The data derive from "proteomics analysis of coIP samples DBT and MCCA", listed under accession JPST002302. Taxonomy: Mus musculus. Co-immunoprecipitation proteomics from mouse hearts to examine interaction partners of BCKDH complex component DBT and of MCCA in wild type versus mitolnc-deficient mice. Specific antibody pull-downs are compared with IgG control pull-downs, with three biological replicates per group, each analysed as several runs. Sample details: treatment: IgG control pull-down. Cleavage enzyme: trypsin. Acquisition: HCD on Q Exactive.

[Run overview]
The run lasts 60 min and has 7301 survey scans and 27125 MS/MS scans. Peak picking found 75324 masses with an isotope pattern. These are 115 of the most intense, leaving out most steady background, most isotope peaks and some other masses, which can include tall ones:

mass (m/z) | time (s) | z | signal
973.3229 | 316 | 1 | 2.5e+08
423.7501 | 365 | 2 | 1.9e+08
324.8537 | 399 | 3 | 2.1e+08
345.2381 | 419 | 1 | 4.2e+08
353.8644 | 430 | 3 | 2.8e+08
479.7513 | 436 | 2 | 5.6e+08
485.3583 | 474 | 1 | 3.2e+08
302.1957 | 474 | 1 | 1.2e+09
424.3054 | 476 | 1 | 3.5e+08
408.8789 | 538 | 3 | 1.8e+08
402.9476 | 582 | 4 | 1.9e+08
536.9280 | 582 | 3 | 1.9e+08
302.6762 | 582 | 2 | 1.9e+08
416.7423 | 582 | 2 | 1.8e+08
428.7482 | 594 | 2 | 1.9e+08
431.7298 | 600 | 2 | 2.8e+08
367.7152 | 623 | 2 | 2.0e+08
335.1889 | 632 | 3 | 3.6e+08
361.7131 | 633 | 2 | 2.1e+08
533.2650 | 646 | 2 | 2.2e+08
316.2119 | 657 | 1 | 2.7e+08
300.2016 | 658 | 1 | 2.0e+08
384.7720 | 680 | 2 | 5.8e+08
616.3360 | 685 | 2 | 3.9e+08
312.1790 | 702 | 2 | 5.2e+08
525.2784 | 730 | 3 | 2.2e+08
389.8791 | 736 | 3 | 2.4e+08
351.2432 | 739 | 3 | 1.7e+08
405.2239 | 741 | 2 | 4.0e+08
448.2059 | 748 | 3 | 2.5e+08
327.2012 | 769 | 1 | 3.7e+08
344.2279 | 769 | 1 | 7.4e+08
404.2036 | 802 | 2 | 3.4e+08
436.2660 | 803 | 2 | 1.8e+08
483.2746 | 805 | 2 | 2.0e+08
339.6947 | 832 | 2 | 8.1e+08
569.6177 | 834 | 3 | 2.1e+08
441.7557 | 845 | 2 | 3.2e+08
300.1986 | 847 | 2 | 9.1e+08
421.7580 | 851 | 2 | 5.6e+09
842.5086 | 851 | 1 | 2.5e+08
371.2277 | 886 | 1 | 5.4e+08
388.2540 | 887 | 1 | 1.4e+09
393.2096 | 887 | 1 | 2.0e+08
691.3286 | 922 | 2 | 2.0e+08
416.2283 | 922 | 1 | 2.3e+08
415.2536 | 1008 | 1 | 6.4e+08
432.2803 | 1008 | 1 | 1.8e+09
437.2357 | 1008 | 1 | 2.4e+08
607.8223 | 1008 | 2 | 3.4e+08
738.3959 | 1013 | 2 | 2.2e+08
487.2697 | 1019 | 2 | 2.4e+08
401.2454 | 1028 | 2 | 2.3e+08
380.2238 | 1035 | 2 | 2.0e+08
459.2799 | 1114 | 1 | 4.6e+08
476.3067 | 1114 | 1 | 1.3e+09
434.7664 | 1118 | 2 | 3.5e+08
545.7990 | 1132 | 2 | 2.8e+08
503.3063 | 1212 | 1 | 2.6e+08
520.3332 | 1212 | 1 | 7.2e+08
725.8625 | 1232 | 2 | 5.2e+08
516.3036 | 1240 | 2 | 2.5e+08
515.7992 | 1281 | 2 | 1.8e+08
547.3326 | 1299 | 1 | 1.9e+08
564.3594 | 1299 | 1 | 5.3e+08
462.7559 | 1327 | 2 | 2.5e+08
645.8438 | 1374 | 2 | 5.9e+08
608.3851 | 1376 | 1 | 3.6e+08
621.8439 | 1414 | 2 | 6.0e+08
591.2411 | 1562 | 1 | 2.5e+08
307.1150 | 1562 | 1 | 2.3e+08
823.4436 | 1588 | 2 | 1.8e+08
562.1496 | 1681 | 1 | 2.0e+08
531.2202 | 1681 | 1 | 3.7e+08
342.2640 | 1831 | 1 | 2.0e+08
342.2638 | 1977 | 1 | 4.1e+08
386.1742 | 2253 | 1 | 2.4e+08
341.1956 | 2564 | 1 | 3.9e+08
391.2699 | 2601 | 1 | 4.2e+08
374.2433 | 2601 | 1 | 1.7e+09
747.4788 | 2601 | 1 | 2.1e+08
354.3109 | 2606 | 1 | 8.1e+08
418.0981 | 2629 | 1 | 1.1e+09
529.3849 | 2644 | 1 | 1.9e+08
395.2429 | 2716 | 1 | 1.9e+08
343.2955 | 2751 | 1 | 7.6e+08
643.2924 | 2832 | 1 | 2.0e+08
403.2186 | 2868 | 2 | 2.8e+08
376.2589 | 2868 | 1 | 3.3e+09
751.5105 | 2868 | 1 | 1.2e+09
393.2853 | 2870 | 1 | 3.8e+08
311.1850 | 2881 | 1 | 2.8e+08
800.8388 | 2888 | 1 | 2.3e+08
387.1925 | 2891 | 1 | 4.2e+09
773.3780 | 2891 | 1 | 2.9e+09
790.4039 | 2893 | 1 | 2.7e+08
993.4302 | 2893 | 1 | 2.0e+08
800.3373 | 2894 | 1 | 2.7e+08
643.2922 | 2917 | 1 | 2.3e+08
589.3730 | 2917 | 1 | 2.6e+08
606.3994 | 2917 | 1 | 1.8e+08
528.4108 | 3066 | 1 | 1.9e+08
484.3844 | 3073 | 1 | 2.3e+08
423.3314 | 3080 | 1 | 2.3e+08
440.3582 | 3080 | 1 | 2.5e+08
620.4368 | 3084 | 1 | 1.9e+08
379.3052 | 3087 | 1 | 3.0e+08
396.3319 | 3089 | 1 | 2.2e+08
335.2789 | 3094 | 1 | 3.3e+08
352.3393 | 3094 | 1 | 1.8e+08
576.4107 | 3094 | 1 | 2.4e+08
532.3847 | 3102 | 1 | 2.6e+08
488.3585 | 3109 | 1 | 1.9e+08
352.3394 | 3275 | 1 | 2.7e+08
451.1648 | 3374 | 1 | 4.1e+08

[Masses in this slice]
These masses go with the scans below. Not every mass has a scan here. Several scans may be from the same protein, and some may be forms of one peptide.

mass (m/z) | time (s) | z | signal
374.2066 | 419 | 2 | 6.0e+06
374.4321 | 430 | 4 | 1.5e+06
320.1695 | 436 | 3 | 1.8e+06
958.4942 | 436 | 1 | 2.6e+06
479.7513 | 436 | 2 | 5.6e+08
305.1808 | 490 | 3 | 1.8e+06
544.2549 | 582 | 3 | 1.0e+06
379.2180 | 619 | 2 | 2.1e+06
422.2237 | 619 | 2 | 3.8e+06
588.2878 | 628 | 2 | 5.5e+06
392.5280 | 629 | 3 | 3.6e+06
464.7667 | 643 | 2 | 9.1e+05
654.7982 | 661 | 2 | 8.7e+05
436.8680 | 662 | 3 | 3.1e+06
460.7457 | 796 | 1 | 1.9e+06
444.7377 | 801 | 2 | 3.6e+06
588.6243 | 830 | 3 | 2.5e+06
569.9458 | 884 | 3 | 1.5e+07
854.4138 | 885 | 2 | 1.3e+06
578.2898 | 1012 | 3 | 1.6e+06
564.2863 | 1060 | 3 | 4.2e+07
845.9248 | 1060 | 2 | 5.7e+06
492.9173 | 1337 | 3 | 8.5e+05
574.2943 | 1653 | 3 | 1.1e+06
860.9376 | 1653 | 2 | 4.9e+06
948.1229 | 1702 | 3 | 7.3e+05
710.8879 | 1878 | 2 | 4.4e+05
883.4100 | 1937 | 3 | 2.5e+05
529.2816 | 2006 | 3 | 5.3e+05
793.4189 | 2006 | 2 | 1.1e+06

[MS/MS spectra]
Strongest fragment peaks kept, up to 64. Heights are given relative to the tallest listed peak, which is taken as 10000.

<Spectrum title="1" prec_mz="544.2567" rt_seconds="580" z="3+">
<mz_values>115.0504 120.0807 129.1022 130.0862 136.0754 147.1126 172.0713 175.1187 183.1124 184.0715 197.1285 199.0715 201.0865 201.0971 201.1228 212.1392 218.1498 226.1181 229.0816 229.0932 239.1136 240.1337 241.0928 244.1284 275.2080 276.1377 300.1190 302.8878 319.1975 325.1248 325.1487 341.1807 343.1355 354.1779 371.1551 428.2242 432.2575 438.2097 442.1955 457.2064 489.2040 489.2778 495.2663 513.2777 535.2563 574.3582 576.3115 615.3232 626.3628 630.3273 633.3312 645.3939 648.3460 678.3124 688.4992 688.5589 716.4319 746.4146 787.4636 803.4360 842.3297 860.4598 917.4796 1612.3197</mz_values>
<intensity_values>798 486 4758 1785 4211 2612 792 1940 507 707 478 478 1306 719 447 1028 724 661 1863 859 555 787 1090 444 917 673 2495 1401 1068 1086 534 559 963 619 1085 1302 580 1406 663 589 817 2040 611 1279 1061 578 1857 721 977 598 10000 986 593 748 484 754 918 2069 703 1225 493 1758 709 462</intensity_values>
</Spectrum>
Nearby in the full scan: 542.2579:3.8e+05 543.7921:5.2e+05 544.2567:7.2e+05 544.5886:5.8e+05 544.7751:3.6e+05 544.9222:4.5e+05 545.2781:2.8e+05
Labelled peaks: y1 147.1126, y2 218.1498, y3 319.1975, y5 513.2777, y6 626.3628, y12(2+) 678.3124, b2 276.1377, b7 842.3297, y1-H2O 129.1022, y1-NH3 130.0862, y2-NH3 201.1228, y5-H2O 495.2663, b2-CH4SO 212.1392, b3-CH4SO 341.1807, b4-NH3 489.2040, Imm-Y 136.0754
First choice: M[Oxidation]KETAENYLGHTAK plus a sodium ion in place of a proton (+21.982 Da), site not determined 90%
Protein: Stress-70 protein, mitochondrial (Hspa9, P38647)

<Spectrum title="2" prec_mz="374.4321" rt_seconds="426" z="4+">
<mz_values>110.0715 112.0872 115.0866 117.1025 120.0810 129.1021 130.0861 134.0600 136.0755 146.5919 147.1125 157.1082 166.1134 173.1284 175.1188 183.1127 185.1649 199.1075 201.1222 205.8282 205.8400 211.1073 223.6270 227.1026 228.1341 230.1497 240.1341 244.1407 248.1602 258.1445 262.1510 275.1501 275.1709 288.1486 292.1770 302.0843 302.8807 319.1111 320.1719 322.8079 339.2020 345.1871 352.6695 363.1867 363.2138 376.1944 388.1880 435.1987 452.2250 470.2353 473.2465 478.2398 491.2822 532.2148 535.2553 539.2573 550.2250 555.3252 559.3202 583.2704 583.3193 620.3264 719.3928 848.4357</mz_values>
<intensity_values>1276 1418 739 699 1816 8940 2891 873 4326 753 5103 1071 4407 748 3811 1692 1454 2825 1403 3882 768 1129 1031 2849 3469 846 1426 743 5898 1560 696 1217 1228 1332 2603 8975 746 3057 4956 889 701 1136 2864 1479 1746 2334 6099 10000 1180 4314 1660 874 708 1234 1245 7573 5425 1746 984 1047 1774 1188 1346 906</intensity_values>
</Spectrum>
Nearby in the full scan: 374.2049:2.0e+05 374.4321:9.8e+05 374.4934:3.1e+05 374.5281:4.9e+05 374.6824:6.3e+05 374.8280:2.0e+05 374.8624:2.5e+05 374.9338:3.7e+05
Labelled peaks: y1 147.1125, y2 248.1602, y3 363.1867, y4 491.2822, y5 620.3264, y6 719.3928, y7 848.4357, y8(2+) 473.2465, b2 320.1719, b3 435.1987, b4 550.2250, y1-H2O 129.1021, y1-NH3 130.0861, y2-H2O 230.1497, b4-H2O 532.2148, a2 292.1770, Imm-R-NH3 112.0872, Imm-Y 136.0755
First choice: RYDDPEVQ[Deamidated]KDTK 99%
Protein: Stress-70 protein, mitochondrial (Hspa9, P38647)

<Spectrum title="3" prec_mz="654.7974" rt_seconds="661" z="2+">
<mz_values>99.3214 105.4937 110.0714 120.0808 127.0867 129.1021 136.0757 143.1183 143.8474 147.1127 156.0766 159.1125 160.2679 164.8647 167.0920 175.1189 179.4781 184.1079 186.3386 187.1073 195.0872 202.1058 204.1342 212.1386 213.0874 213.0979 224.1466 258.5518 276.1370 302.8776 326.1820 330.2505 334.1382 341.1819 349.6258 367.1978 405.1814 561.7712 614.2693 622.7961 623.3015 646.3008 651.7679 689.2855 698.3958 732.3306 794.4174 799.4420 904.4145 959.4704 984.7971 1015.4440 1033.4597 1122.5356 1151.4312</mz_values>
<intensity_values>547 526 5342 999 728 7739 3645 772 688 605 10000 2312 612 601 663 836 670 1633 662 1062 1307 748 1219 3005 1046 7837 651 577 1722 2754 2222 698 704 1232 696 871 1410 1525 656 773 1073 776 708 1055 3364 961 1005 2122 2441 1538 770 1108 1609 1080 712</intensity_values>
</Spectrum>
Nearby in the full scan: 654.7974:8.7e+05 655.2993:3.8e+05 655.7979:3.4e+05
Labelled peaks: y1 156.0766, y2 213.0979, y3 326.1820, y6 732.3306, y8 904.4145, y9 1033.4597, b2 276.1370, b3 405.1814, y2-H2O 195.0872, y9-H2O 1015.4440, b2-CH4SO 212.1386, b3-CH4SO 341.1819, b6-NH3 689.2855, precursor-CH4SO(2+) 622.7961, Imm-H 110.0714, Imm-Y 136.0757, precursor-CH4SO(2+) iso1 623.3015
First choice: M[Oxidation]KETAENYLGH 99%
Protein: Stress-70 protein, mitochondrial (Hspa9, P38647)

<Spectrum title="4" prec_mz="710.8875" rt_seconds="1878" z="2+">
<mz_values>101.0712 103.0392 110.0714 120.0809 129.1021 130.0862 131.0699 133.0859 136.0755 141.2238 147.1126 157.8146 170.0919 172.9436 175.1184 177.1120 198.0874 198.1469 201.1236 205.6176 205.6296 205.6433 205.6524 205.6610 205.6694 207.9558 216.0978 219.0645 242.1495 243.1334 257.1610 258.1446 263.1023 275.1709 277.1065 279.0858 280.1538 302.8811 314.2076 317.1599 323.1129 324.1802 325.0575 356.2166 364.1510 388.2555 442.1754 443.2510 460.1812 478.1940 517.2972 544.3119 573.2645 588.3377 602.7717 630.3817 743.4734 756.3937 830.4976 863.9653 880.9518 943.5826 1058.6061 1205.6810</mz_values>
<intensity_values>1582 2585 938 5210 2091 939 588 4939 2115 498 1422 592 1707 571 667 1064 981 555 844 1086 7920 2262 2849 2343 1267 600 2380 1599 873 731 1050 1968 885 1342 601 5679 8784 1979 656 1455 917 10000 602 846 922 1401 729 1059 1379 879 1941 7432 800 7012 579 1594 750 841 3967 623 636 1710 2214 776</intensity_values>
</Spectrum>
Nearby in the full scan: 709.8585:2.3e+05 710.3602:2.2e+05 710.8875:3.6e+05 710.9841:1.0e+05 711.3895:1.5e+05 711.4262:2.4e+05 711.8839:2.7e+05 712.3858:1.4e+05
Labelled peaks: y1 147.1126, y2 275.1709, y3 388.2555, y4 517.2972, y5 630.3817, y7 830.4976, y8 943.5826, y9 1058.6061, y10 1205.6810, b3 216.0978, b5 478.1940, y1-H2O 129.1021, y1-NH3 130.0862, y2-H2O 257.1610, y2-NH3 258.1446, b3-H2O 198.0874, b5-H2O 460.1812, b6-H2O 573.2645, int. ISI 314.2076, int. ILE 356.2166, int. TFD 364.1510, int. SILE 443.2510, Imm-Q 101.0712, Imm-F 120.0809
First choice: GGTFDISILEIQK 99%
Protein: Stress-70 protein, mitochondrial (Hspa9, P38647)

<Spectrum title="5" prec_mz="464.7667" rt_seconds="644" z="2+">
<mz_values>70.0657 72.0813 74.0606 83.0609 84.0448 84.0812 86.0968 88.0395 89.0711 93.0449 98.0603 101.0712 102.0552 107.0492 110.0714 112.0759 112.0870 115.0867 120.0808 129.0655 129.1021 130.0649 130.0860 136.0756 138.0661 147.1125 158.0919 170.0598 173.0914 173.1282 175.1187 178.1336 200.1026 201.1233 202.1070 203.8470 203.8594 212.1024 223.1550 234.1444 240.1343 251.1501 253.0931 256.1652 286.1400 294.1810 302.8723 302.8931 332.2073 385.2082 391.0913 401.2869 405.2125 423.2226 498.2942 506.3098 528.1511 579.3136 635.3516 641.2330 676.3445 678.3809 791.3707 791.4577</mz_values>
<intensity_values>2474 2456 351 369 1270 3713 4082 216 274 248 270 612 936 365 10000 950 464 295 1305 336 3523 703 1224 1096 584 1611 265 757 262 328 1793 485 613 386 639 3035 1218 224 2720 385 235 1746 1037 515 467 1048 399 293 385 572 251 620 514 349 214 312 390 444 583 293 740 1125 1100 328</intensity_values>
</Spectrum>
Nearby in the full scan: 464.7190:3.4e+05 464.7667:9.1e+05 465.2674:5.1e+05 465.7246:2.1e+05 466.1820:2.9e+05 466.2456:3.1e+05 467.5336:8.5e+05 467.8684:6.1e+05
Labelled peaks: y1 147.1125, y2 294.1810, y3 423.2226, y4 579.3136, y5 678.3809, b2 251.1501, b4 506.3098, b5 635.3516, y1-H2O 129.1021, y1-NH3 130.0860, y3-H2O 405.2125, b3-H2O 332.2073, a2 223.1550, int. VK[Formyl] 256.1652, int. K[Formyl]E 286.1400, int. VK[Formyl]E 385.2082, int. IVK[Formyl]E 498.2942, Imm-V 72.0813, Imm-E-H2O 84.0448, Imm-K-NH3 84.0812, Imm-L/I 86.0968, Imm-E 102.0552, Imm-H 110.0714, Imm-F 120.0808
First choice: HIVK[Formyl]EFK 90%
Protein: Stress-70 protein, mitochondrial (Hspa9, P38647)

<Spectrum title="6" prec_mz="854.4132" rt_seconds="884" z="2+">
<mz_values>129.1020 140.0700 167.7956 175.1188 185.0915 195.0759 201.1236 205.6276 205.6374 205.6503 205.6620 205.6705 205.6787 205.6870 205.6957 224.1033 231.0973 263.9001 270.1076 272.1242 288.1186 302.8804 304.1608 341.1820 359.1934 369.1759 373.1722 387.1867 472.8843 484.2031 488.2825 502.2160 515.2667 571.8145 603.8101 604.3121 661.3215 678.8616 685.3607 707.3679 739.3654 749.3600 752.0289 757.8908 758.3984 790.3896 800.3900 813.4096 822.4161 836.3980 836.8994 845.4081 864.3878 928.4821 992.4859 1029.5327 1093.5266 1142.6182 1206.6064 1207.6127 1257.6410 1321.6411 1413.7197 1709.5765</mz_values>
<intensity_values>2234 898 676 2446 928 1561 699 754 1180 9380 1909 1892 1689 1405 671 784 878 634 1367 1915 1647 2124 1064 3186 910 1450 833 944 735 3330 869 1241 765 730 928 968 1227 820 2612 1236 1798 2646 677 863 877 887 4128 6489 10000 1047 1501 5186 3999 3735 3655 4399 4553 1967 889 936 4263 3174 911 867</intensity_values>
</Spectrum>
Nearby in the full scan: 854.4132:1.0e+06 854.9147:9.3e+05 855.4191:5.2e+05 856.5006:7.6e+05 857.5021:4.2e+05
Labelled peaks: y1 175.1188, y2 304.1608, y4 488.2825, y6 749.3600, y7 864.3878, y8 992.4859, y9 1093.5266, y10 1206.6064, y10(2+) 603.8101, y11 1321.6411, y11(2+) 661.3215, y13(2+) 739.3654, b2 231.0973, b3 288.1186, b4 387.1867, b5 502.2160, y6-CH4SO 685.3607, y7-CH4SO 800.3900, y8-CH4SO 928.4821, y9-CH4SO 1029.5327, y10-CH4SO 1142.6182, y10-CH4SO(2+) 571.8145, y11-CH4SO 1257.6410, y13-CH4SO(2+) 707.3679, b3-H2O 270.1076, b4-H2O 369.1759, b5-H2O 484.2031, a4 359.1934, precursor-CH4SO(2+) 822.4161, precursor-H2O(2+) 845.4081, int. GVD 272.1242, int. TGVD 373.1722, y10(2+) iso1 604.3121, y10 iso1 1207.6127
First choice: ETGVDLTKDNM[Oxidation]ALQ[Deamidated]R 99%
Protein: Stress-70 protein, mitochondrial (Hspa9, P38647)

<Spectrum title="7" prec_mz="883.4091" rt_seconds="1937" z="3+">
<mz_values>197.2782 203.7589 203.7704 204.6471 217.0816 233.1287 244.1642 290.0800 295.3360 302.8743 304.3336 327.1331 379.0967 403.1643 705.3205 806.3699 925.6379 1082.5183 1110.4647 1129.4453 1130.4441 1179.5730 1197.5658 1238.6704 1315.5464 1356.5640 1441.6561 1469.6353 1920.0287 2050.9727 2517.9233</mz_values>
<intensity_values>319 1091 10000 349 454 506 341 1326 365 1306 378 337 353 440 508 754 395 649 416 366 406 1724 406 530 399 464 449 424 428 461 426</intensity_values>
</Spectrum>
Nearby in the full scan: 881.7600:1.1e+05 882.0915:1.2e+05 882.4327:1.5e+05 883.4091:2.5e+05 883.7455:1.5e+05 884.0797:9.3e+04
Labelled peaks: y2 244.1642, y7 705.3205, y8 806.3699, y10 1082.5183, y11 1179.5730, b2 290.0800, b3 403.1643, b10 1129.4453, b12 1356.5640, b13 1469.6353, a13 1441.6561, b10 iso1 1130.4441
First choice: C[Carbamidomethyl]ELSSSVQTDINLPYLTMDASGPK and a sodium ion in place of a proton (+21.982 Da), position not fixed by the fragments 40%; something else 60%
Protein: Stress-70 protein, mitochondrial (Hspa9, P38647), if the peptide is right

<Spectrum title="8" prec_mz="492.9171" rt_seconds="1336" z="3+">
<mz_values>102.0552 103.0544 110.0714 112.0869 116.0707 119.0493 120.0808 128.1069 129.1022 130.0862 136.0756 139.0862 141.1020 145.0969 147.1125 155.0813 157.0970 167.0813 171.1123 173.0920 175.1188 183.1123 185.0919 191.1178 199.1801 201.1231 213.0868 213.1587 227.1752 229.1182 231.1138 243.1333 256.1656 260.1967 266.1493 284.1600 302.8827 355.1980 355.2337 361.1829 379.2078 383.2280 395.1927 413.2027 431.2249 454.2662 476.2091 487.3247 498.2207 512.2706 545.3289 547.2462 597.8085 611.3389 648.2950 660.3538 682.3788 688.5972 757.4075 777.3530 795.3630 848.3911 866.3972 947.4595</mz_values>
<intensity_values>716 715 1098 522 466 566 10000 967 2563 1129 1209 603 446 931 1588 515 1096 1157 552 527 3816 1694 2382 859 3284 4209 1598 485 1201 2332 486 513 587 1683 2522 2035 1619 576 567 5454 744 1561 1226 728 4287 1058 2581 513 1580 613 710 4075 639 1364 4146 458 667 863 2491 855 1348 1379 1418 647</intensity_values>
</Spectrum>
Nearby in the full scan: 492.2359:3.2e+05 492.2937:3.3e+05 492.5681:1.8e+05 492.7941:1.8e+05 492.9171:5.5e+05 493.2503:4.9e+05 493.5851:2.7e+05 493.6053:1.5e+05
Labelled peaks: y1 175.1188, y3 361.1829, y4 476.2091, y5 547.2462, y6 648.2950, y7 795.3630, y8 866.3972, b2 229.1182, b4 413.2027, b5 512.2706, b6 611.3389, b7 682.3788, y7-H2O 777.3530, y8-H2O 848.3911, y9-H2O 947.4595, b4-H2O 395.1927, a2 201.1231, int. TA-CO 145.0969, int. TA-H2O 155.0813, int. PS-CO 157.0970, int. PS-H2O 167.0813, int. VA 171.1123, int. TA 173.0920, int. PS 185.0919, int. PSV-H2O 266.1493, int. PSV 284.1600, int. PSVV 383.2280, int. PSVVA 454.2662, Imm-E 102.0552, Imm-R-NH3 112.0869, Imm-F 120.0808
First choice: [Delta:H(2)C(2)]-TTPSVVAFTADGER 80%; something else 20%
Protein: Stress-70 protein, mitochondrial (Hspa9, P38647), if the peptide is right

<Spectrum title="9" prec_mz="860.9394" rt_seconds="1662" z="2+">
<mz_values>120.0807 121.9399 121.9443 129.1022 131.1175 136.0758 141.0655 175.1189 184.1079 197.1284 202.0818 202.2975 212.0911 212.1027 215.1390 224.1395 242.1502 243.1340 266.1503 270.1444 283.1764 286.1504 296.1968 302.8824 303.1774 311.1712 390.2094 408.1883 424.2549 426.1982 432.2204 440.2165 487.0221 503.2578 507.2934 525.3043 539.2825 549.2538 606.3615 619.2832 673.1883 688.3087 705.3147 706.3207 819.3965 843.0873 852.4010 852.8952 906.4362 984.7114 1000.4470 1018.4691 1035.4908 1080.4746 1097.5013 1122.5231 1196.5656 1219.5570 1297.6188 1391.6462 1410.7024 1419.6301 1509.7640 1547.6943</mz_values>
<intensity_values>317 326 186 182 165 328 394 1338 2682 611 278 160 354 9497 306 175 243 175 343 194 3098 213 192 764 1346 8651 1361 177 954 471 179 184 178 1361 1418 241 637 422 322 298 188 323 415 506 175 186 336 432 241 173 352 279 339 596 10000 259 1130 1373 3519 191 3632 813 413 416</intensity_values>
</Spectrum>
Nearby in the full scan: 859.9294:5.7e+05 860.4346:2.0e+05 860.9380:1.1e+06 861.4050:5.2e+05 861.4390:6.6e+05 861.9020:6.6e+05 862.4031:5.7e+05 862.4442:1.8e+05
Labelled peaks: y1 175.1189, y2 303.1774, y3 390.2094, y5 619.2832, y8 1000.4470, y9 1097.5013, y9(2+) 549.2538, y10 1196.5656, y11 1297.6188, y12 1410.7024, y13 1509.7640, b1 141.0655, b2 212.1027, b3 311.1712, b4 424.2549, b5 525.3043, y2-NH3 286.1504, y9-NH3 1080.4746, b5-H2O 507.2934, b6-H2O 606.3615, a2 184.1079, a3 283.1764, int. VP 197.1284, int. IT 215.1390, Imm-F 120.0807, Imm-Y 136.0758
First choice: [Delta:H(2)C(2)]-NAVITVPAYFNDSQR 90%
Protein: Stress-70 protein, mitochondrial (Hspa9, P38647) (or a close relative)

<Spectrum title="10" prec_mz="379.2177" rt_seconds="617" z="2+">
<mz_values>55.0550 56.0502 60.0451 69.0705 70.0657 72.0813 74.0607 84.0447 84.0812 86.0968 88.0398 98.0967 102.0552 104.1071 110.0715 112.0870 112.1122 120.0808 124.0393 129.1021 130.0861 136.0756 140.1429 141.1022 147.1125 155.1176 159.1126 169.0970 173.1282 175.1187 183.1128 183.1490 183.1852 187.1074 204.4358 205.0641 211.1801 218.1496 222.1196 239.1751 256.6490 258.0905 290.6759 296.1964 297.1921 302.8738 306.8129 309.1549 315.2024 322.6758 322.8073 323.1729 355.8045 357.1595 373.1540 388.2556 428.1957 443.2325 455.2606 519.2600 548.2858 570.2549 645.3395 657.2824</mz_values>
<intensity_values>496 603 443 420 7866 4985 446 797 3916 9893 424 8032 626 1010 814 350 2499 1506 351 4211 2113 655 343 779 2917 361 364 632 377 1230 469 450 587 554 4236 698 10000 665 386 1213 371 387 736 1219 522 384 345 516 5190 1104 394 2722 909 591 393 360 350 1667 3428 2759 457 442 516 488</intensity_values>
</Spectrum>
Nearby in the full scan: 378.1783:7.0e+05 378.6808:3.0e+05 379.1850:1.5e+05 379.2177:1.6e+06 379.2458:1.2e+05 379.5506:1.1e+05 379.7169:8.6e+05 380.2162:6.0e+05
Labelled peaks: y1 147.1125, y2 218.1496, y3 315.2024, y5 519.2600, b2 239.1751, b3 296.1964, b4 443.2325, y1-H2O 129.1021, y1-NH3 130.0861, y3-H2O 297.1921, y5-CH4SO 455.2606, a1 112.1122, a2 211.1801, int. PA-CO 141.1022, int. PA 169.0970, int. GM[Oxidation] 205.0641, int. GM[Oxidation]PA 373.1540, Imm-P 70.0657, Imm-V 72.0813, Imm-K-NH3 84.0812, Imm-L/I 86.0968
First choice: [Delta:H(2)C(2)]-LVGM[Oxidation]PAK 90%
Protein: Stress-70 protein, mitochondrial (Hspa9, P38647)

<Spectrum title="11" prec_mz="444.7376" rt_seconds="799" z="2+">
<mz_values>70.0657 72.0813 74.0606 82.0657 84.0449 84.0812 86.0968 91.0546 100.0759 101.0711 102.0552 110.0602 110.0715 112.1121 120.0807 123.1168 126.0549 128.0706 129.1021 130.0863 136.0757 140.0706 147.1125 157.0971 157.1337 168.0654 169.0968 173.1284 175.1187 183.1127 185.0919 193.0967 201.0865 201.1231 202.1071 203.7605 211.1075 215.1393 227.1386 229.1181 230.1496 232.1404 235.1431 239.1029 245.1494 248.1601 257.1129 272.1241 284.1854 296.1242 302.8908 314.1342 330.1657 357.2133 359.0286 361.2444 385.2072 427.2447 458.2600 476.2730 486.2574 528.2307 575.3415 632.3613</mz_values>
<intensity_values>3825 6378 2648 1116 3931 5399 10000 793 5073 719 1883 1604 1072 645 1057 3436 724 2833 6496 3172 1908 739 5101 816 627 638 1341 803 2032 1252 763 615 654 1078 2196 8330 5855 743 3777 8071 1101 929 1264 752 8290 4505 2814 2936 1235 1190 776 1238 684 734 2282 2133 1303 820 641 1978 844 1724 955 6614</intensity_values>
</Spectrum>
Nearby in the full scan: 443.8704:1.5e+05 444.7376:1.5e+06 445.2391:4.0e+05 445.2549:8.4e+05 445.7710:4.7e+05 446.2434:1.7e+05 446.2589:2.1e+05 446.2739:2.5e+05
Labelled peaks: y1 147.1125, y2 248.1601, y3 361.2444, y4 476.2730, y5 575.3415, y6 632.3613, b2 257.1129, b3 314.1342, b5 528.2307, y1-H2O 129.1021, y1-NH3 130.0863, y2-H2O 230.1496, y4-H2O 458.2600, b2-H2O 239.1029, b3-H2O 296.1242, a1 128.0706, a2 229.1181, int. GVD 272.1241, int. DLT 330.1657, int. GVDL 385.2072, Imm-V 72.0813, Imm-T 74.0606, Imm-E-H2O 84.0449, Imm-K-NH3 84.0812, Imm-L/I 86.0968, Imm-E 102.0552
First choice: [Delta:H(2)C(2)]-ETGVDLTK 85%; something else 15%
Protein: Stress-70 protein, mitochondrial (Hspa9, P38647)

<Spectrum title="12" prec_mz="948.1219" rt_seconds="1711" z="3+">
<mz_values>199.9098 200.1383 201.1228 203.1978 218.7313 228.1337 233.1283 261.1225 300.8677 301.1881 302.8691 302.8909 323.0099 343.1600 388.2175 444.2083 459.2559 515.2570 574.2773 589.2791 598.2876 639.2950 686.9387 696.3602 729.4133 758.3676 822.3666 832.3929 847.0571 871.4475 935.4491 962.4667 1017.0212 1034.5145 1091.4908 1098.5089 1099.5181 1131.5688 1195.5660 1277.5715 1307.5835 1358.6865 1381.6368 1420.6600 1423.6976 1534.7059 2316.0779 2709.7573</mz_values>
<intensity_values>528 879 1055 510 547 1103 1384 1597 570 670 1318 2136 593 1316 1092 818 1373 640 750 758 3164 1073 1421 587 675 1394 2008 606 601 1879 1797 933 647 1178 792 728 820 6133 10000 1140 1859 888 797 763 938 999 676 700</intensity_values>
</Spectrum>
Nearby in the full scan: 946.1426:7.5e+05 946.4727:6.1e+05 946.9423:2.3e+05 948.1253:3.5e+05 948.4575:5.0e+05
Labelled peaks: y3 301.1881, y4 388.2175, y5 459.2559, y6 574.2773, y8 822.3666, y9 935.4491, y10 1098.5089, y11 1195.5660, y11(2+) 598.2876, b2 200.1383, b9 962.4667, b10 1091.4908, b12 1307.5835, b13 1420.6600, b14 1534.7059, y8-CH4SO 758.3676, y9-CH4SO 871.4475, y10-CH4SO 1034.5145, y11-CH4SO 1131.5688, y11-H2O(2+) 589.2791, y13-CH4SO 1358.6865, int. LS 201.1228, int. IN 228.1337, int. PY-CO 233.1283, int. PY 261.1225, int. DIN 343.1600, int. TDIN 444.2083, y10 iso1 1099.5181
First choice: AKC[Carbamidomethyl]ELSSSVQ[Deamidated]TDINLPYLTM[Oxidation]DASGPK 98%
Protein: Stress-70 protein, mitochondrial (Hspa9, P38647)

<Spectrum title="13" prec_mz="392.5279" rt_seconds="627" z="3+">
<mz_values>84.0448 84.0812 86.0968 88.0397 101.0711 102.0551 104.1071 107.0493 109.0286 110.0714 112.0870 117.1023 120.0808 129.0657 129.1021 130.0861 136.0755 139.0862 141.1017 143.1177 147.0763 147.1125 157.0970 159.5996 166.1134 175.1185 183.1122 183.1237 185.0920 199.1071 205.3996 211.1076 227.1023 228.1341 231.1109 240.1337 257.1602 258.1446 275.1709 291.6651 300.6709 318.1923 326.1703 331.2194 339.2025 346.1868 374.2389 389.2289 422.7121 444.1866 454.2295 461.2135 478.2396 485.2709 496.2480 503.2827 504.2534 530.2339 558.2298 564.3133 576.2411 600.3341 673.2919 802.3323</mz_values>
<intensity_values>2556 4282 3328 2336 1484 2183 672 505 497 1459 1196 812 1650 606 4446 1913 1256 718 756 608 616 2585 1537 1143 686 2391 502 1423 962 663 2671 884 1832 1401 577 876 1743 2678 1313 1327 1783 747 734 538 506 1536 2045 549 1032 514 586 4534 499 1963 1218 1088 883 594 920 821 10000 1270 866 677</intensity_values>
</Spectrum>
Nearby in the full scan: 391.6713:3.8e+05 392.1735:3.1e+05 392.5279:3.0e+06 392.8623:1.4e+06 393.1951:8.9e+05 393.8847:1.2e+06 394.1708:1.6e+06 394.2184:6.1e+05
Labelled peaks: y1 147.1125, y2 275.1709, y3 374.2389, y4 503.2827, y5 600.3341, y5(2+) 300.6709, b1 183.1237, b2 346.1868, b3 461.2135, b3(2+) 231.1109, b4 576.2411, b5 673.2919, b6 802.3323, y1-H2O 129.1021, y1-NH3 130.0861, y2-H2O 257.1602, y2-NH3 258.1446, y4-H2O 485.2709, y5-H2O(2+) 291.6651, b3-NH3 444.1866, b4-H2O 558.2298, a2 318.1923, int. PE-CO 199.1071, int. PE 227.1023, int. VQ 228.1341, int. PEV 326.1703, int. PEVQ 454.2295, Imm-E-H2O 84.0448, Imm-K-NH3 84.0812, Imm-D 88.0397, Imm-Q 101.0711, Imm-E 102.0551, Imm-R-NH3 112.0870, Imm-Y 136.0755
First choice: [Delta:H(2)C(2)]-RYDDPEVQK 85%; something else 15%
Protein: Stress-70 protein, mitochondrial (Hspa9, P38647)

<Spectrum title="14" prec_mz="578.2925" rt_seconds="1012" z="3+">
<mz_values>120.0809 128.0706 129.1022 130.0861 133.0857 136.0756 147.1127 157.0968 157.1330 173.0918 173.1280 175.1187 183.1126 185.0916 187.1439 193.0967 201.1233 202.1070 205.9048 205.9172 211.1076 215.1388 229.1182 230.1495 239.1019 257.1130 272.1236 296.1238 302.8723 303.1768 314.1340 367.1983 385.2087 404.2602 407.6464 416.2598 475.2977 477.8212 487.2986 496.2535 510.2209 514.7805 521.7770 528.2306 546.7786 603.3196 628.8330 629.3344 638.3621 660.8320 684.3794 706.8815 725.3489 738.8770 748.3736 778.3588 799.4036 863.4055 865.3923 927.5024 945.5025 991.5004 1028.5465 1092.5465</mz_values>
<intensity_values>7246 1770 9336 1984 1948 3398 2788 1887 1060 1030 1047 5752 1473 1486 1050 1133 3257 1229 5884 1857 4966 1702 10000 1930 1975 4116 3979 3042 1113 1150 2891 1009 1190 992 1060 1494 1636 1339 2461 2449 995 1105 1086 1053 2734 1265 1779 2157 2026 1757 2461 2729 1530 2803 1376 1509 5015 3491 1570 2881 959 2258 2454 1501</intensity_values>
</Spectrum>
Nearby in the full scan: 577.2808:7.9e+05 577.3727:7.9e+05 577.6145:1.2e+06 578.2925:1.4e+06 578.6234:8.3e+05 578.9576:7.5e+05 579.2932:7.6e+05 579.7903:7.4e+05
Against scan 11, this peptide measures about 844.40 Da heavier. Recurring here: scan 11's b2, b3 and b5. Moved by the same mass: scan 11's y1 to 991.5004 (y8 here), y2 to 1092.5465 (y9 here).
Labelled peaks: y1 175.1187, y2 303.1768, y3 416.2598, y4 487.2986, y6 748.3736, y7 863.4055, y8 991.5004, y8(2+) 496.2535, y9 1092.5465, y9(2+) 546.7786, y10(2+) 603.3196, y11(2+) 660.8320, y13(2+) 738.8770, b2 257.1130, b3 314.1340, b5 528.2306, y6-CH4SO 684.3794, y7-CH4SO 799.4036, y8-CH4SO 927.5024, y9-CH4SO 1028.5465, y9-CH4SO(2+) 514.7805, y11-CH4SO(2+) 628.8330, y13-CH4SO(2+) 706.8815, b2-H2O 239.1019, b3-H2O 296.1238, b5-H2O 510.2209, a1 128.0706, a2 229.1182, int. GVD 272.1236, int. GVDL 385.2087, y11-CH4SO(2+) iso1 629.3344
First choice: [Delta:H(2)C(2)]-ETGVDLTKDNM[Oxidation]ALQR 85%; something else 15%
Protein: Stress-70 protein, mitochondrial (Hspa9, P38647)

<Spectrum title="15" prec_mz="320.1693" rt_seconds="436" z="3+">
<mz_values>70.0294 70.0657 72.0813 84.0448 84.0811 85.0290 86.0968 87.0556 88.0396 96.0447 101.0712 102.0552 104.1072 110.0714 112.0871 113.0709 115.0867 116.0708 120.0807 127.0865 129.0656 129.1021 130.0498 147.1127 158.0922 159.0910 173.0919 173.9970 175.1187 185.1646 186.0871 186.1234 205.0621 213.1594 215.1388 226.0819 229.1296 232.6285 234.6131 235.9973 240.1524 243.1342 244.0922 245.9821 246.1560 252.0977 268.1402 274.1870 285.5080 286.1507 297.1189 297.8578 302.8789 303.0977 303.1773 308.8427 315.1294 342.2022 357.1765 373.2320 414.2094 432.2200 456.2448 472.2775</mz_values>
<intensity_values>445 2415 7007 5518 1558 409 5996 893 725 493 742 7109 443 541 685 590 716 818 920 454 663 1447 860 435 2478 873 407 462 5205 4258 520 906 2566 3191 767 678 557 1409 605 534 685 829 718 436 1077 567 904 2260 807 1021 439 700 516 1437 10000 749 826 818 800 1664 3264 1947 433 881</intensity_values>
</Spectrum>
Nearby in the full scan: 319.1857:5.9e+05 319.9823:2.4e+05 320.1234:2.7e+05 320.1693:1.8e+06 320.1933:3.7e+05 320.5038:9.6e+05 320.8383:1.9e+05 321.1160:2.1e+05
Labelled peaks: y1 175.1187, y2 246.1560, y3 303.1773, y4 432.2200, b2 213.1594, b3 342.2022, b4 456.2448, y1-NH3 158.0922, y2-NH3 229.1296, y3-NH3 286.1507, y4-H2O 414.2094, a2 185.1646, int. GA-CO 101.0712, int. GA 129.0656, int. NA 186.0871, int. LE-CO 215.1388, int. EN-H2O 226.0819, int. LE 243.1342, int. EN 244.0922, int. ENA-H2O 297.1189, int. ENA 315.1294, int. LEN 357.1765, Imm-V 72.0813, Imm-E-H2O 84.0448, Imm-L/I 86.0968, Imm-N 87.0556, Imm-E 102.0552, Imm-R-NH3 112.0871
First choice: VLENAEGAR 99%
Protein: Stress-70 protein, mitochondrial (Hspa9, P38647)

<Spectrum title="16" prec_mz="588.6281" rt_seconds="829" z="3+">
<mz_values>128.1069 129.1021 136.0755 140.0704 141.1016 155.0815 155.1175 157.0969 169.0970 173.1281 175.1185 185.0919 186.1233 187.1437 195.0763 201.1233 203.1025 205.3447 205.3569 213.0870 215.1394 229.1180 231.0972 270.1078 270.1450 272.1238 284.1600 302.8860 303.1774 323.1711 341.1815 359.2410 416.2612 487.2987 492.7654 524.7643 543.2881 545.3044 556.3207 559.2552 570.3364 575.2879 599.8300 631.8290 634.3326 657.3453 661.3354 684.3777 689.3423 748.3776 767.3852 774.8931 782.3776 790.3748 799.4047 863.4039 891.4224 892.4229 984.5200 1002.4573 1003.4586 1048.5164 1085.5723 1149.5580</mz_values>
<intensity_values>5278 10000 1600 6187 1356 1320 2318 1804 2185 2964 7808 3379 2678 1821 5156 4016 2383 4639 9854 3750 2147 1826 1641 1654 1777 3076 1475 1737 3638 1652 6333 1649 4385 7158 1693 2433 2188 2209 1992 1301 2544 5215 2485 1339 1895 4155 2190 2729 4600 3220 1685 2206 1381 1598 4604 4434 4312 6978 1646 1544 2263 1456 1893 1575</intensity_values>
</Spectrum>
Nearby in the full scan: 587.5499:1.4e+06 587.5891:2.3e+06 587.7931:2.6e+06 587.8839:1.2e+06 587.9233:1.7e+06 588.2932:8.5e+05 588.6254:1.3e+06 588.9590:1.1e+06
Relative to scan 14, the neutral mass is about 31.01 Da heavier. Recurring here: that scan's y1, y2, y3, y4, y6 and y7.
Labelled peaks: y1 175.1185, y2 303.1774, y3 416.2612, y4 487.2987, y5 634.3326, y6 748.3776, y7 863.4039, y8 1048.5164, y8(2+) 524.7643, y9 1149.5580, y9(2+) 575.2879, y10(2+) 631.8290, y11(2+) 689.3423, y13(2+) 767.3852, b2 231.0972, y5-CH4SO 570.3364, y6-CH4SO 684.3777, y7-CH4SO 799.4047, y8-CH4SO 984.5200, y8-CH4SO(2+) 492.7654, y9-CH4SO 1085.5723, y9-CH4SO(2+) 543.2881, y10-CH4SO(2+) 599.8300, y11-CH4SO(2+) 657.3453, b2-H2O 213.0870, b3-H2O 270.1078, a2 203.1025, int. GVD 272.1238
First choice: ETGVDLTK[Carbamidomethyl]DNM[Oxidation]ALQR 90%
Protein: Stress-70 protein, mitochondrial (Hspa9, P38647)

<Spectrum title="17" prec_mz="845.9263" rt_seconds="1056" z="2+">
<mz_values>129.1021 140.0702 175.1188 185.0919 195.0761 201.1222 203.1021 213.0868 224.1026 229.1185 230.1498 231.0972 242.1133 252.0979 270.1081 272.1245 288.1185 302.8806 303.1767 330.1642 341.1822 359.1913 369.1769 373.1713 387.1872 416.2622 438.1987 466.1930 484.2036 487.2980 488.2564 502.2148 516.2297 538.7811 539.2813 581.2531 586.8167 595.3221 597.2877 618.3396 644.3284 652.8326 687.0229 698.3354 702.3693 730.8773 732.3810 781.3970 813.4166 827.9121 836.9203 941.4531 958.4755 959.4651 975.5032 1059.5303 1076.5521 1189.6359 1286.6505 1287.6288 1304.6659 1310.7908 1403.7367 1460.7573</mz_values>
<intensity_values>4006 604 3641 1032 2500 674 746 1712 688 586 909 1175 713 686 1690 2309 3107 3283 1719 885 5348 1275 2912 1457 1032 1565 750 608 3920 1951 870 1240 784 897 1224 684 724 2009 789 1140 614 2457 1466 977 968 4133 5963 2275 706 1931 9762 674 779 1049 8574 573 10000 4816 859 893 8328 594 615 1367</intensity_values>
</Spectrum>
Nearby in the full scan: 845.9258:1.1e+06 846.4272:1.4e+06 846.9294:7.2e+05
Compared with scan 16, the neutral mass is about 73.02 Da lighter. Shared peaks include scan 16's b2, y1, y2, y3 and y4. Shifted by that mass, divided by the ion's charge: scan 16's y8 to 975.5032, y8(2+) to 488.2564, y9 to 1076.5521, y9(2+) to 538.7811, y10(2+) to 595.3221.
Labelled peaks: y1 175.1188, y2 303.1767, y3 416.2622, y4 487.2980, y5 618.3396, y6 732.3810, y8 975.5032, y8(2+) 488.2564, y9 1076.5521, y9(2+) 538.7811, y10 1189.6359, y10(2+) 595.3221, y11 1304.6659, y11(2+) 652.8326, y12 1403.7367, y12(2+) 702.3693, y13 1460.7573, y13(2+) 730.8773, y14(2+) 781.3970, b2 231.0972, b3 288.1185, b4 387.1872, b5 502.2148, b9 959.4651, y8-NH3 958.4755, y9-NH3 1059.5303, y11-H2O 1286.6505, y11-NH3 1287.6288, b2-H2O 213.0868, b3-H2O 270.1081, b4-H2O 369.1769, b5-H2O 484.2036, b6-H2O 597.2877, b7-H2O 698.3354, b9-H2O 941.4531, a2 203.1021, a4 359.1913, precursor-H2O(2+) 836.9203, int. DL-CO 201.1222, int. DL 229.1185, int. TK 230.1498, int. GVD 272.1245, int. DLT 330.1642, int. TGVD 373.1713
First choice: ETGVDLTKDNMALQR 99%
Protein: Stress-70 protein, mitochondrial (Hspa9, P38647)

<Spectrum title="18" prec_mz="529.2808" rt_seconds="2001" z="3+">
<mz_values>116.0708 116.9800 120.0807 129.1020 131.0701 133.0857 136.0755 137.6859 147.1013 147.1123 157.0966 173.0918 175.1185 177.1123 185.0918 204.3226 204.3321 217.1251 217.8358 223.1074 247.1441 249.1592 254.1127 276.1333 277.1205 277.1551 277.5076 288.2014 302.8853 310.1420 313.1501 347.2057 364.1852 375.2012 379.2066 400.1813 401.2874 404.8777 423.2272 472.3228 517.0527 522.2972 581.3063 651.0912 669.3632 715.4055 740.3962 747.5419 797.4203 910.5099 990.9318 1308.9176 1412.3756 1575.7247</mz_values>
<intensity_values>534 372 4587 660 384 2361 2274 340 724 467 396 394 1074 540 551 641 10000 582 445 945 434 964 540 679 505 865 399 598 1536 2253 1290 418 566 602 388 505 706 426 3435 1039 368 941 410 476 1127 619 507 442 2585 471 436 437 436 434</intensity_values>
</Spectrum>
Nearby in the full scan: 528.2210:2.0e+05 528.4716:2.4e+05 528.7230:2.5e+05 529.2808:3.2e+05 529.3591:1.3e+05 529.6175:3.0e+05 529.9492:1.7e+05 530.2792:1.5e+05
Labelled peaks: y1 147.1123, y2 310.1420, y3 423.2272, y4 522.2972, y5 669.3632, y6 740.3962, y7 797.4203, y8 910.5099, b2 277.1551, b3 364.1852, y1-H2O 129.1020, a2 249.1592, int. GAF 276.1333, int. PSQ 313.1501, int. GAFV 375.2012, int. SPSQ 400.1813, Imm-F 120.0807, Imm-Y 136.0755
First choice: LYSPSQIGAFVLM[Dioxidation]K 90%
Protein: Stress-70 protein, mitochondrial (Hspa9, P38647)

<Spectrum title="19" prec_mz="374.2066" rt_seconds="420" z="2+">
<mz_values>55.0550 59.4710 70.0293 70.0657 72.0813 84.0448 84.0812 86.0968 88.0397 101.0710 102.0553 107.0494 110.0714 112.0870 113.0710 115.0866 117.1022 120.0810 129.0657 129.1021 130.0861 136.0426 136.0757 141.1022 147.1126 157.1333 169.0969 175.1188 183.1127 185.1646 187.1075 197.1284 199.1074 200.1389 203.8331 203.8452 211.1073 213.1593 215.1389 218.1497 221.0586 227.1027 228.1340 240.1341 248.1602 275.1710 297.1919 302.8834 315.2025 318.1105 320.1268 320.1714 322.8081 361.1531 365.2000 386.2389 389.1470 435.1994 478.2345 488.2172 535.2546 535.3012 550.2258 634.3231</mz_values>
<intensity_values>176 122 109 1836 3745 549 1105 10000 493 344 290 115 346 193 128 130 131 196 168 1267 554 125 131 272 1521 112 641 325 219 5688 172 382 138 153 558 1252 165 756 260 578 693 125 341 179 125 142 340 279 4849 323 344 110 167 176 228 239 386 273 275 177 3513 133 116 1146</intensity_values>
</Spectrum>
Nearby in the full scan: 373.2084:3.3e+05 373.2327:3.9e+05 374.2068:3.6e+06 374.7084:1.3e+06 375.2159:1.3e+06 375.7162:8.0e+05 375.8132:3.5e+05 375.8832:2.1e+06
Compared with scan 10, this peptide measures about 10.02 Da lighter. The peaks in common include scan 10's y1, y2 and y3.
Labelled peaks: y1 147.1126, y2 218.1497, y3 315.2025, y4 478.2345, y5 535.2546, y6 634.3231, b2 213.1593, y1-H2O 129.1021, y1-NH3 130.0861, y2-H2O 200.1389, y3-H2O 297.1919, a2 185.1646, precursor-H2O(2+) 365.2000, int. PA-CO 141.1022, int. PA 169.0969, int. GM[Dioxidation] 221.0586, int. GM[Dioxidation]P 318.1105, int. VGM[Dioxidation] 320.1268, int. GM[Dioxidation]PA 389.1470, Imm-P 70.0657, Imm-V 72.0813, Imm-K-NH3 84.0812, Imm-L/I 86.0968
First choice: LVGM[Dioxidation]PAK 90%
Protein: Stress-70 protein, mitochondrial (Hspa9, P38647)

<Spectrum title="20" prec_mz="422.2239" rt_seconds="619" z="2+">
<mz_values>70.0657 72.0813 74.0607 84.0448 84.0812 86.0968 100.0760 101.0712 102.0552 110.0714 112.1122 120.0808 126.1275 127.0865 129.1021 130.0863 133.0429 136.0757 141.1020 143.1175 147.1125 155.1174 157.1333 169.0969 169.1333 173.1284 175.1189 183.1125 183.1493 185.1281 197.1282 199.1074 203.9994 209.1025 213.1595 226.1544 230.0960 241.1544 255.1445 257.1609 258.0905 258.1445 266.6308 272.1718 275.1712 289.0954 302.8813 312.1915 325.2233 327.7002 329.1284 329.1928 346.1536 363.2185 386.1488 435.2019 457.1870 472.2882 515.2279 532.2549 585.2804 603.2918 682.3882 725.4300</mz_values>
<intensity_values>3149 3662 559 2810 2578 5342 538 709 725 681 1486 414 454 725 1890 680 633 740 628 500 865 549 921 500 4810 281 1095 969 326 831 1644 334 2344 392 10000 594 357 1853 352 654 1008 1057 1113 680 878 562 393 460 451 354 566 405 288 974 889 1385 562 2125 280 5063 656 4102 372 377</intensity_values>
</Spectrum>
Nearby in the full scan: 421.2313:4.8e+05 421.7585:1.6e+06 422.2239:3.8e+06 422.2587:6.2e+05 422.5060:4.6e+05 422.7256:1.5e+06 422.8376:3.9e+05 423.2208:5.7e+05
Labelled peaks: y1 147.1125, y2 275.1712, y3 435.2019, y4 532.2549, y4(2+) 266.6308, y5 603.2918, b2 241.1544, b3 312.1915, y1-H2O 129.1021, y1-NH3 130.0863, y2-H2O 257.1609, y2-NH3 258.1445, y4-NH3 515.2279, a1 100.0760, a2 213.1595, int. AP-CO 141.1020, int. IA-CO 157.1333, int. AP 169.0969, int. IA 185.1281, int. PC[Carbamidomethyl]-CO 230.0960, int. PC[Carbamidomethyl] 258.0905, int. C[Carbamidomethyl]Q 289.0954, int. APC[Carbamidomethyl] 329.1284, int. PC[Carbamidomethyl]Q 386.1488, int. APC[Carbamidomethyl]Q 457.1870, Imm-P 70.0657, Imm-T 74.0607, Imm-Q-NH3 84.0448, Imm-K-NH3 84.0812, Imm-L/I 86.0968, Imm-Q 101.0712, Imm-C(cam) 133.0429
First choice: [Delta:H(2)C(2)]-TIAPC[Carbamidomethyl]QK 60%; something else 40%
Protein: Stress-70 protein, mitochondrial (Hspa9, P38647), if the peptide is right

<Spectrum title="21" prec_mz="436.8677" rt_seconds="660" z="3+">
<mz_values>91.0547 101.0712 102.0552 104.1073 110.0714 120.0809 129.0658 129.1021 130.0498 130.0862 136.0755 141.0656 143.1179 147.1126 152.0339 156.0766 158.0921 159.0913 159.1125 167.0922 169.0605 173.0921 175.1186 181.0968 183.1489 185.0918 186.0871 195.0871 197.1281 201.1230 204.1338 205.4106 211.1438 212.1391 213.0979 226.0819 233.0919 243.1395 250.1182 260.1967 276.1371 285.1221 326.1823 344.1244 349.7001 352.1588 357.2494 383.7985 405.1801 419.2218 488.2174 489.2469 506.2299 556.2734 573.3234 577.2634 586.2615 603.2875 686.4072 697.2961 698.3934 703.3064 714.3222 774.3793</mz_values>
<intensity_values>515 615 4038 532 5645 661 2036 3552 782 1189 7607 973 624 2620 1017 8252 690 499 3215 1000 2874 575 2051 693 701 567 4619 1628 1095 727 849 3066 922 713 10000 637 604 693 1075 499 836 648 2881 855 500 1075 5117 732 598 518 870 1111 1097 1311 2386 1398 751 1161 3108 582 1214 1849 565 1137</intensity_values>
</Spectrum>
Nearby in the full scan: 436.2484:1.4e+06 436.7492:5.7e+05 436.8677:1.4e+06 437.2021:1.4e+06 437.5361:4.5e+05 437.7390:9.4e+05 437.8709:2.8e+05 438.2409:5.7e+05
The same neutral mass as scan 3, in a different charge state and at about the same time. Recurring here: scan 3's b2, b3, y1, y2 and y3.
Labelled peaks: y1 156.0766, y2 213.0979, y3 326.1823, y4 489.2469, y5 603.2875, b2 276.1371, b3 405.1801, b4 506.2299, b5 577.2634, y2-H2O 195.0871, y5-NH3 586.2615, y6-H2O 714.3222, b2-CH4SO 212.1391, b4-H2O 488.2174, Imm-E 102.0552, Imm-H 110.0714, Imm-Y 136.0755
First choice: M[Oxidation]KETAENYLGH 99%
Protein: Stress-70 protein, mitochondrial (Hspa9, P38647)

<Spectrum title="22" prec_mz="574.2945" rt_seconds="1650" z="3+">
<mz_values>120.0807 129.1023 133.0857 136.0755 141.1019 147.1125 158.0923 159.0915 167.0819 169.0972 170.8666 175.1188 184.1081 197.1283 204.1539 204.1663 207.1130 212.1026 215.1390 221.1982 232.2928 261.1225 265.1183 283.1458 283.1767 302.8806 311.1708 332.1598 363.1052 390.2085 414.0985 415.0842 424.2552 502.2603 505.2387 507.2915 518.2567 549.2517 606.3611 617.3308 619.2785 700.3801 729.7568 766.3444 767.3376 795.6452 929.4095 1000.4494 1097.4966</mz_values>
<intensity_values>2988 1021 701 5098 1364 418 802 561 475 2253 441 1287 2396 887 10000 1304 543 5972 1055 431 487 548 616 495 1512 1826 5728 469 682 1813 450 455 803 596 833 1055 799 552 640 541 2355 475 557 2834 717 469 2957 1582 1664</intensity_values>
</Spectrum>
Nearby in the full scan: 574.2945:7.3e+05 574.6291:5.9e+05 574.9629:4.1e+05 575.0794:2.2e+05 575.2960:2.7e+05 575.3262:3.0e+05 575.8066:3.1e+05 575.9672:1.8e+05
The same neutral mass as scan 9, in a different charge state and at about the same time. Shared peaks include scan 9's b3, b4, y1, y3, y5, y8, y9 and y9(2+).
Labelled peaks: y1 175.1188, y3 390.2085, y4 505.2387, y5 619.2785, y6 766.3444, y7 929.4095, y8 1000.4494, y9 1097.4966, y9(2+) 549.2517, b2 212.1026, b3 311.1708, b4 424.2552, y1-NH3 158.0923, b5-H2O 507.2915, b6-H2O 606.3611, a2 184.1081, a3 283.1767, int. PA-CO 141.1019, int. PA 169.0972, int. VP 197.1283, int. IT 215.1390, int. PAY 332.1598, Imm-F 120.0807, Imm-Y 136.0755
First choice: [Delta:H(2)C(2)]-NAVITVPAYFNDSQR 85%; something else 15%
Protein: Stress-70 protein, mitochondrial (Hspa9, P38647) (or a close relative)

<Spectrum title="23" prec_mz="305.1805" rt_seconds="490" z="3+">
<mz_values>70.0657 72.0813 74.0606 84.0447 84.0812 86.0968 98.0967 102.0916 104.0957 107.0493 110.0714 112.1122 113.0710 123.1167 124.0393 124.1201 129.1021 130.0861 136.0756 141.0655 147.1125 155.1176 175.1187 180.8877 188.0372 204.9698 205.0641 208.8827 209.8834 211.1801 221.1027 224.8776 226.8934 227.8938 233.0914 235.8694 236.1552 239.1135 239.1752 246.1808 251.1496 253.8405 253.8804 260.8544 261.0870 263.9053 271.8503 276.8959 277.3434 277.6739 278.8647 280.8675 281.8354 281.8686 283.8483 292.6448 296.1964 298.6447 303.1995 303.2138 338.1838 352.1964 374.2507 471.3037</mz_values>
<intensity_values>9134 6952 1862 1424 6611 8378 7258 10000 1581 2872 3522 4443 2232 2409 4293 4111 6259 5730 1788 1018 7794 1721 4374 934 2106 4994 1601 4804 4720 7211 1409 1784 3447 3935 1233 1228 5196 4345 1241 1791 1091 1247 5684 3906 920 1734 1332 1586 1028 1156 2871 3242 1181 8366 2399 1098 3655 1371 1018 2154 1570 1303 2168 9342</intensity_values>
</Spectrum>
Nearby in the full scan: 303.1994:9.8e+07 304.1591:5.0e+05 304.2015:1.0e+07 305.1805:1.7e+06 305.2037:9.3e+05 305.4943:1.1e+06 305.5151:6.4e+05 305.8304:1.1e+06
Compared with scan 10, the neutral mass is about 156.10 Da heavier. Recurring here: scan 10's b2 and b3. Shifted by that mass: that scan's y1 to 303.2138 (y2 here), y2 to 374.2507 (y3 here), y3 to 471.3037 (y4 here).
Labelled peaks: y1 175.1187, y2 303.2138, y3 374.2507, y4 471.3037, y4(2+) 236.1552, y6(2+) 338.1838, b2 239.1752, b3 296.1964, a1 112.1122, a2 211.1801, precursor-CH4SO(3+) 283.8483, Imm-P 70.0657, Imm-V 72.0813, Imm-K-NH3 84.0812, Imm-L/I 86.0968
First choice: [Delta:H(2)C(2)]-LVGM[Oxidation]PAKR 85%; something else 15%
Protein: Stress-70 protein, mitochondrial (Hspa9, P38647)

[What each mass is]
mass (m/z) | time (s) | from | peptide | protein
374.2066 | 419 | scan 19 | LVGM[Dioxidation]PAK | Hspa9
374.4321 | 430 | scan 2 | RYDDPEVQ[Deamidated]KDTK | Hspa9
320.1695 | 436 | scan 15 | VLENAEGAR | Hspa9
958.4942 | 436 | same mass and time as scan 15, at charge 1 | VLENAEGAR | Hspa9
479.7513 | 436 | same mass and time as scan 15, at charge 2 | VLENAEGAR | Hspa9
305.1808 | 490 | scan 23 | [Delta:H(2)C(2)]-LVGM[Oxidation]PAKR | Hspa9
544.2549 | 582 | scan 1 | M[Oxidation]KETAENYLGHTAK, carrying a sodium ion in place of a proton (+21.982 Da) at an undetermined site | Hspa9
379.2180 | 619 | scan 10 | [Delta:H(2)C(2)]-LVGM[Oxidation]PAK | Hspa9
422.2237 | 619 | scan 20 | [Delta:H(2)C(2)]-TIAPC[Carbamidomethyl]QK (uncertain) | Hspa9, if the peptide is right
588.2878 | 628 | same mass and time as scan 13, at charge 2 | [Delta:H(2)C(2)]-RYDDPEVQK | Hspa9
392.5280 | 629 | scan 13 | [Delta:H(2)C(2)]-RYDDPEVQK | Hspa9
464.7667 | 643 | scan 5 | HIVK[Formyl]EFK | Hspa9
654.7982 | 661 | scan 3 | M[Oxidation]KETAENYLGH | Hspa9
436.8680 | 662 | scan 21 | M[Oxidation]KETAENYLGH | Hspa9
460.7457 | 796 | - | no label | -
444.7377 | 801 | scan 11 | [Delta:H(2)C(2)]-ETGVDLTK | Hspa9
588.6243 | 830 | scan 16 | ETGVDLTK[Carbamidomethyl]DNM[Oxidation]ALQR | Hspa9
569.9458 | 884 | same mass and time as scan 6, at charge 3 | ETGVDLTKDNM[Oxidation]ALQ[Deamidated]R | Hspa9
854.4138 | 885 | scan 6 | ETGVDLTKDNM[Oxidation]ALQ[Deamidated]R | Hspa9
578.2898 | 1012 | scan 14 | [Delta:H(2)C(2)]-ETGVDLTKDNM[Oxidation]ALQR | Hspa9
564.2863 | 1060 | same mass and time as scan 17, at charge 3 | ETGVDLTKDNMALQR | Hspa9
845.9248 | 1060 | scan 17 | ETGVDLTKDNMALQR | Hspa9
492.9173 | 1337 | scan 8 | [Delta:H(2)C(2)]-TTPSVVAFTADGER (uncertain) | Hspa9, if the peptide is right
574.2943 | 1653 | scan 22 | [Delta:H(2)C(2)]-NAVITVPAYFNDSQR | Hspa9 (or a close relative)
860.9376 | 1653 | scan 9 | [Delta:H(2)C(2)]-NAVITVPAYFNDSQR | Hspa9 (or a close relative)
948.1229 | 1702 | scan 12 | AKC[Carbamidomethyl]ELSSSVQ[Deamidated]TDINLPYLTM[Oxidation]DASGPK | Hspa9
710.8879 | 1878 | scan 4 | GGTFDISILEIQK | Hspa9
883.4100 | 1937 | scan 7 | C[Carbamidomethyl]ELSSSVQTDINLPYLTMDASGPK with a sodium ion in place of a proton (+21.982 Da); the site is not settled (only a guess) | Hspa9, if the peptide is right
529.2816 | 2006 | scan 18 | LYSPSQIGAFVLM[Dioxidation]K | Hspa9
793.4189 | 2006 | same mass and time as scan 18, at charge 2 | LYSPSQIGAFVLM[Dioxidation]K | Hspa9

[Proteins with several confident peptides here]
- Scans 1, 2, 3, 4, 5, 6, 9, 10, 11, 12, 13, 14, 15, 16, 17, 18, 19, 21, 22 and 23: 14 peptides of Stress-70 protein, mitochondrial (Hspa9, P38647). These scans cover residues 77-85, 100-107, 127-138, 160-202, 247-259, 285-291, 293-307 and 315-340 of its 679 residues. 1 of the peptides could also come from a close relative. Scans 7, 8 and 20 may belong here too.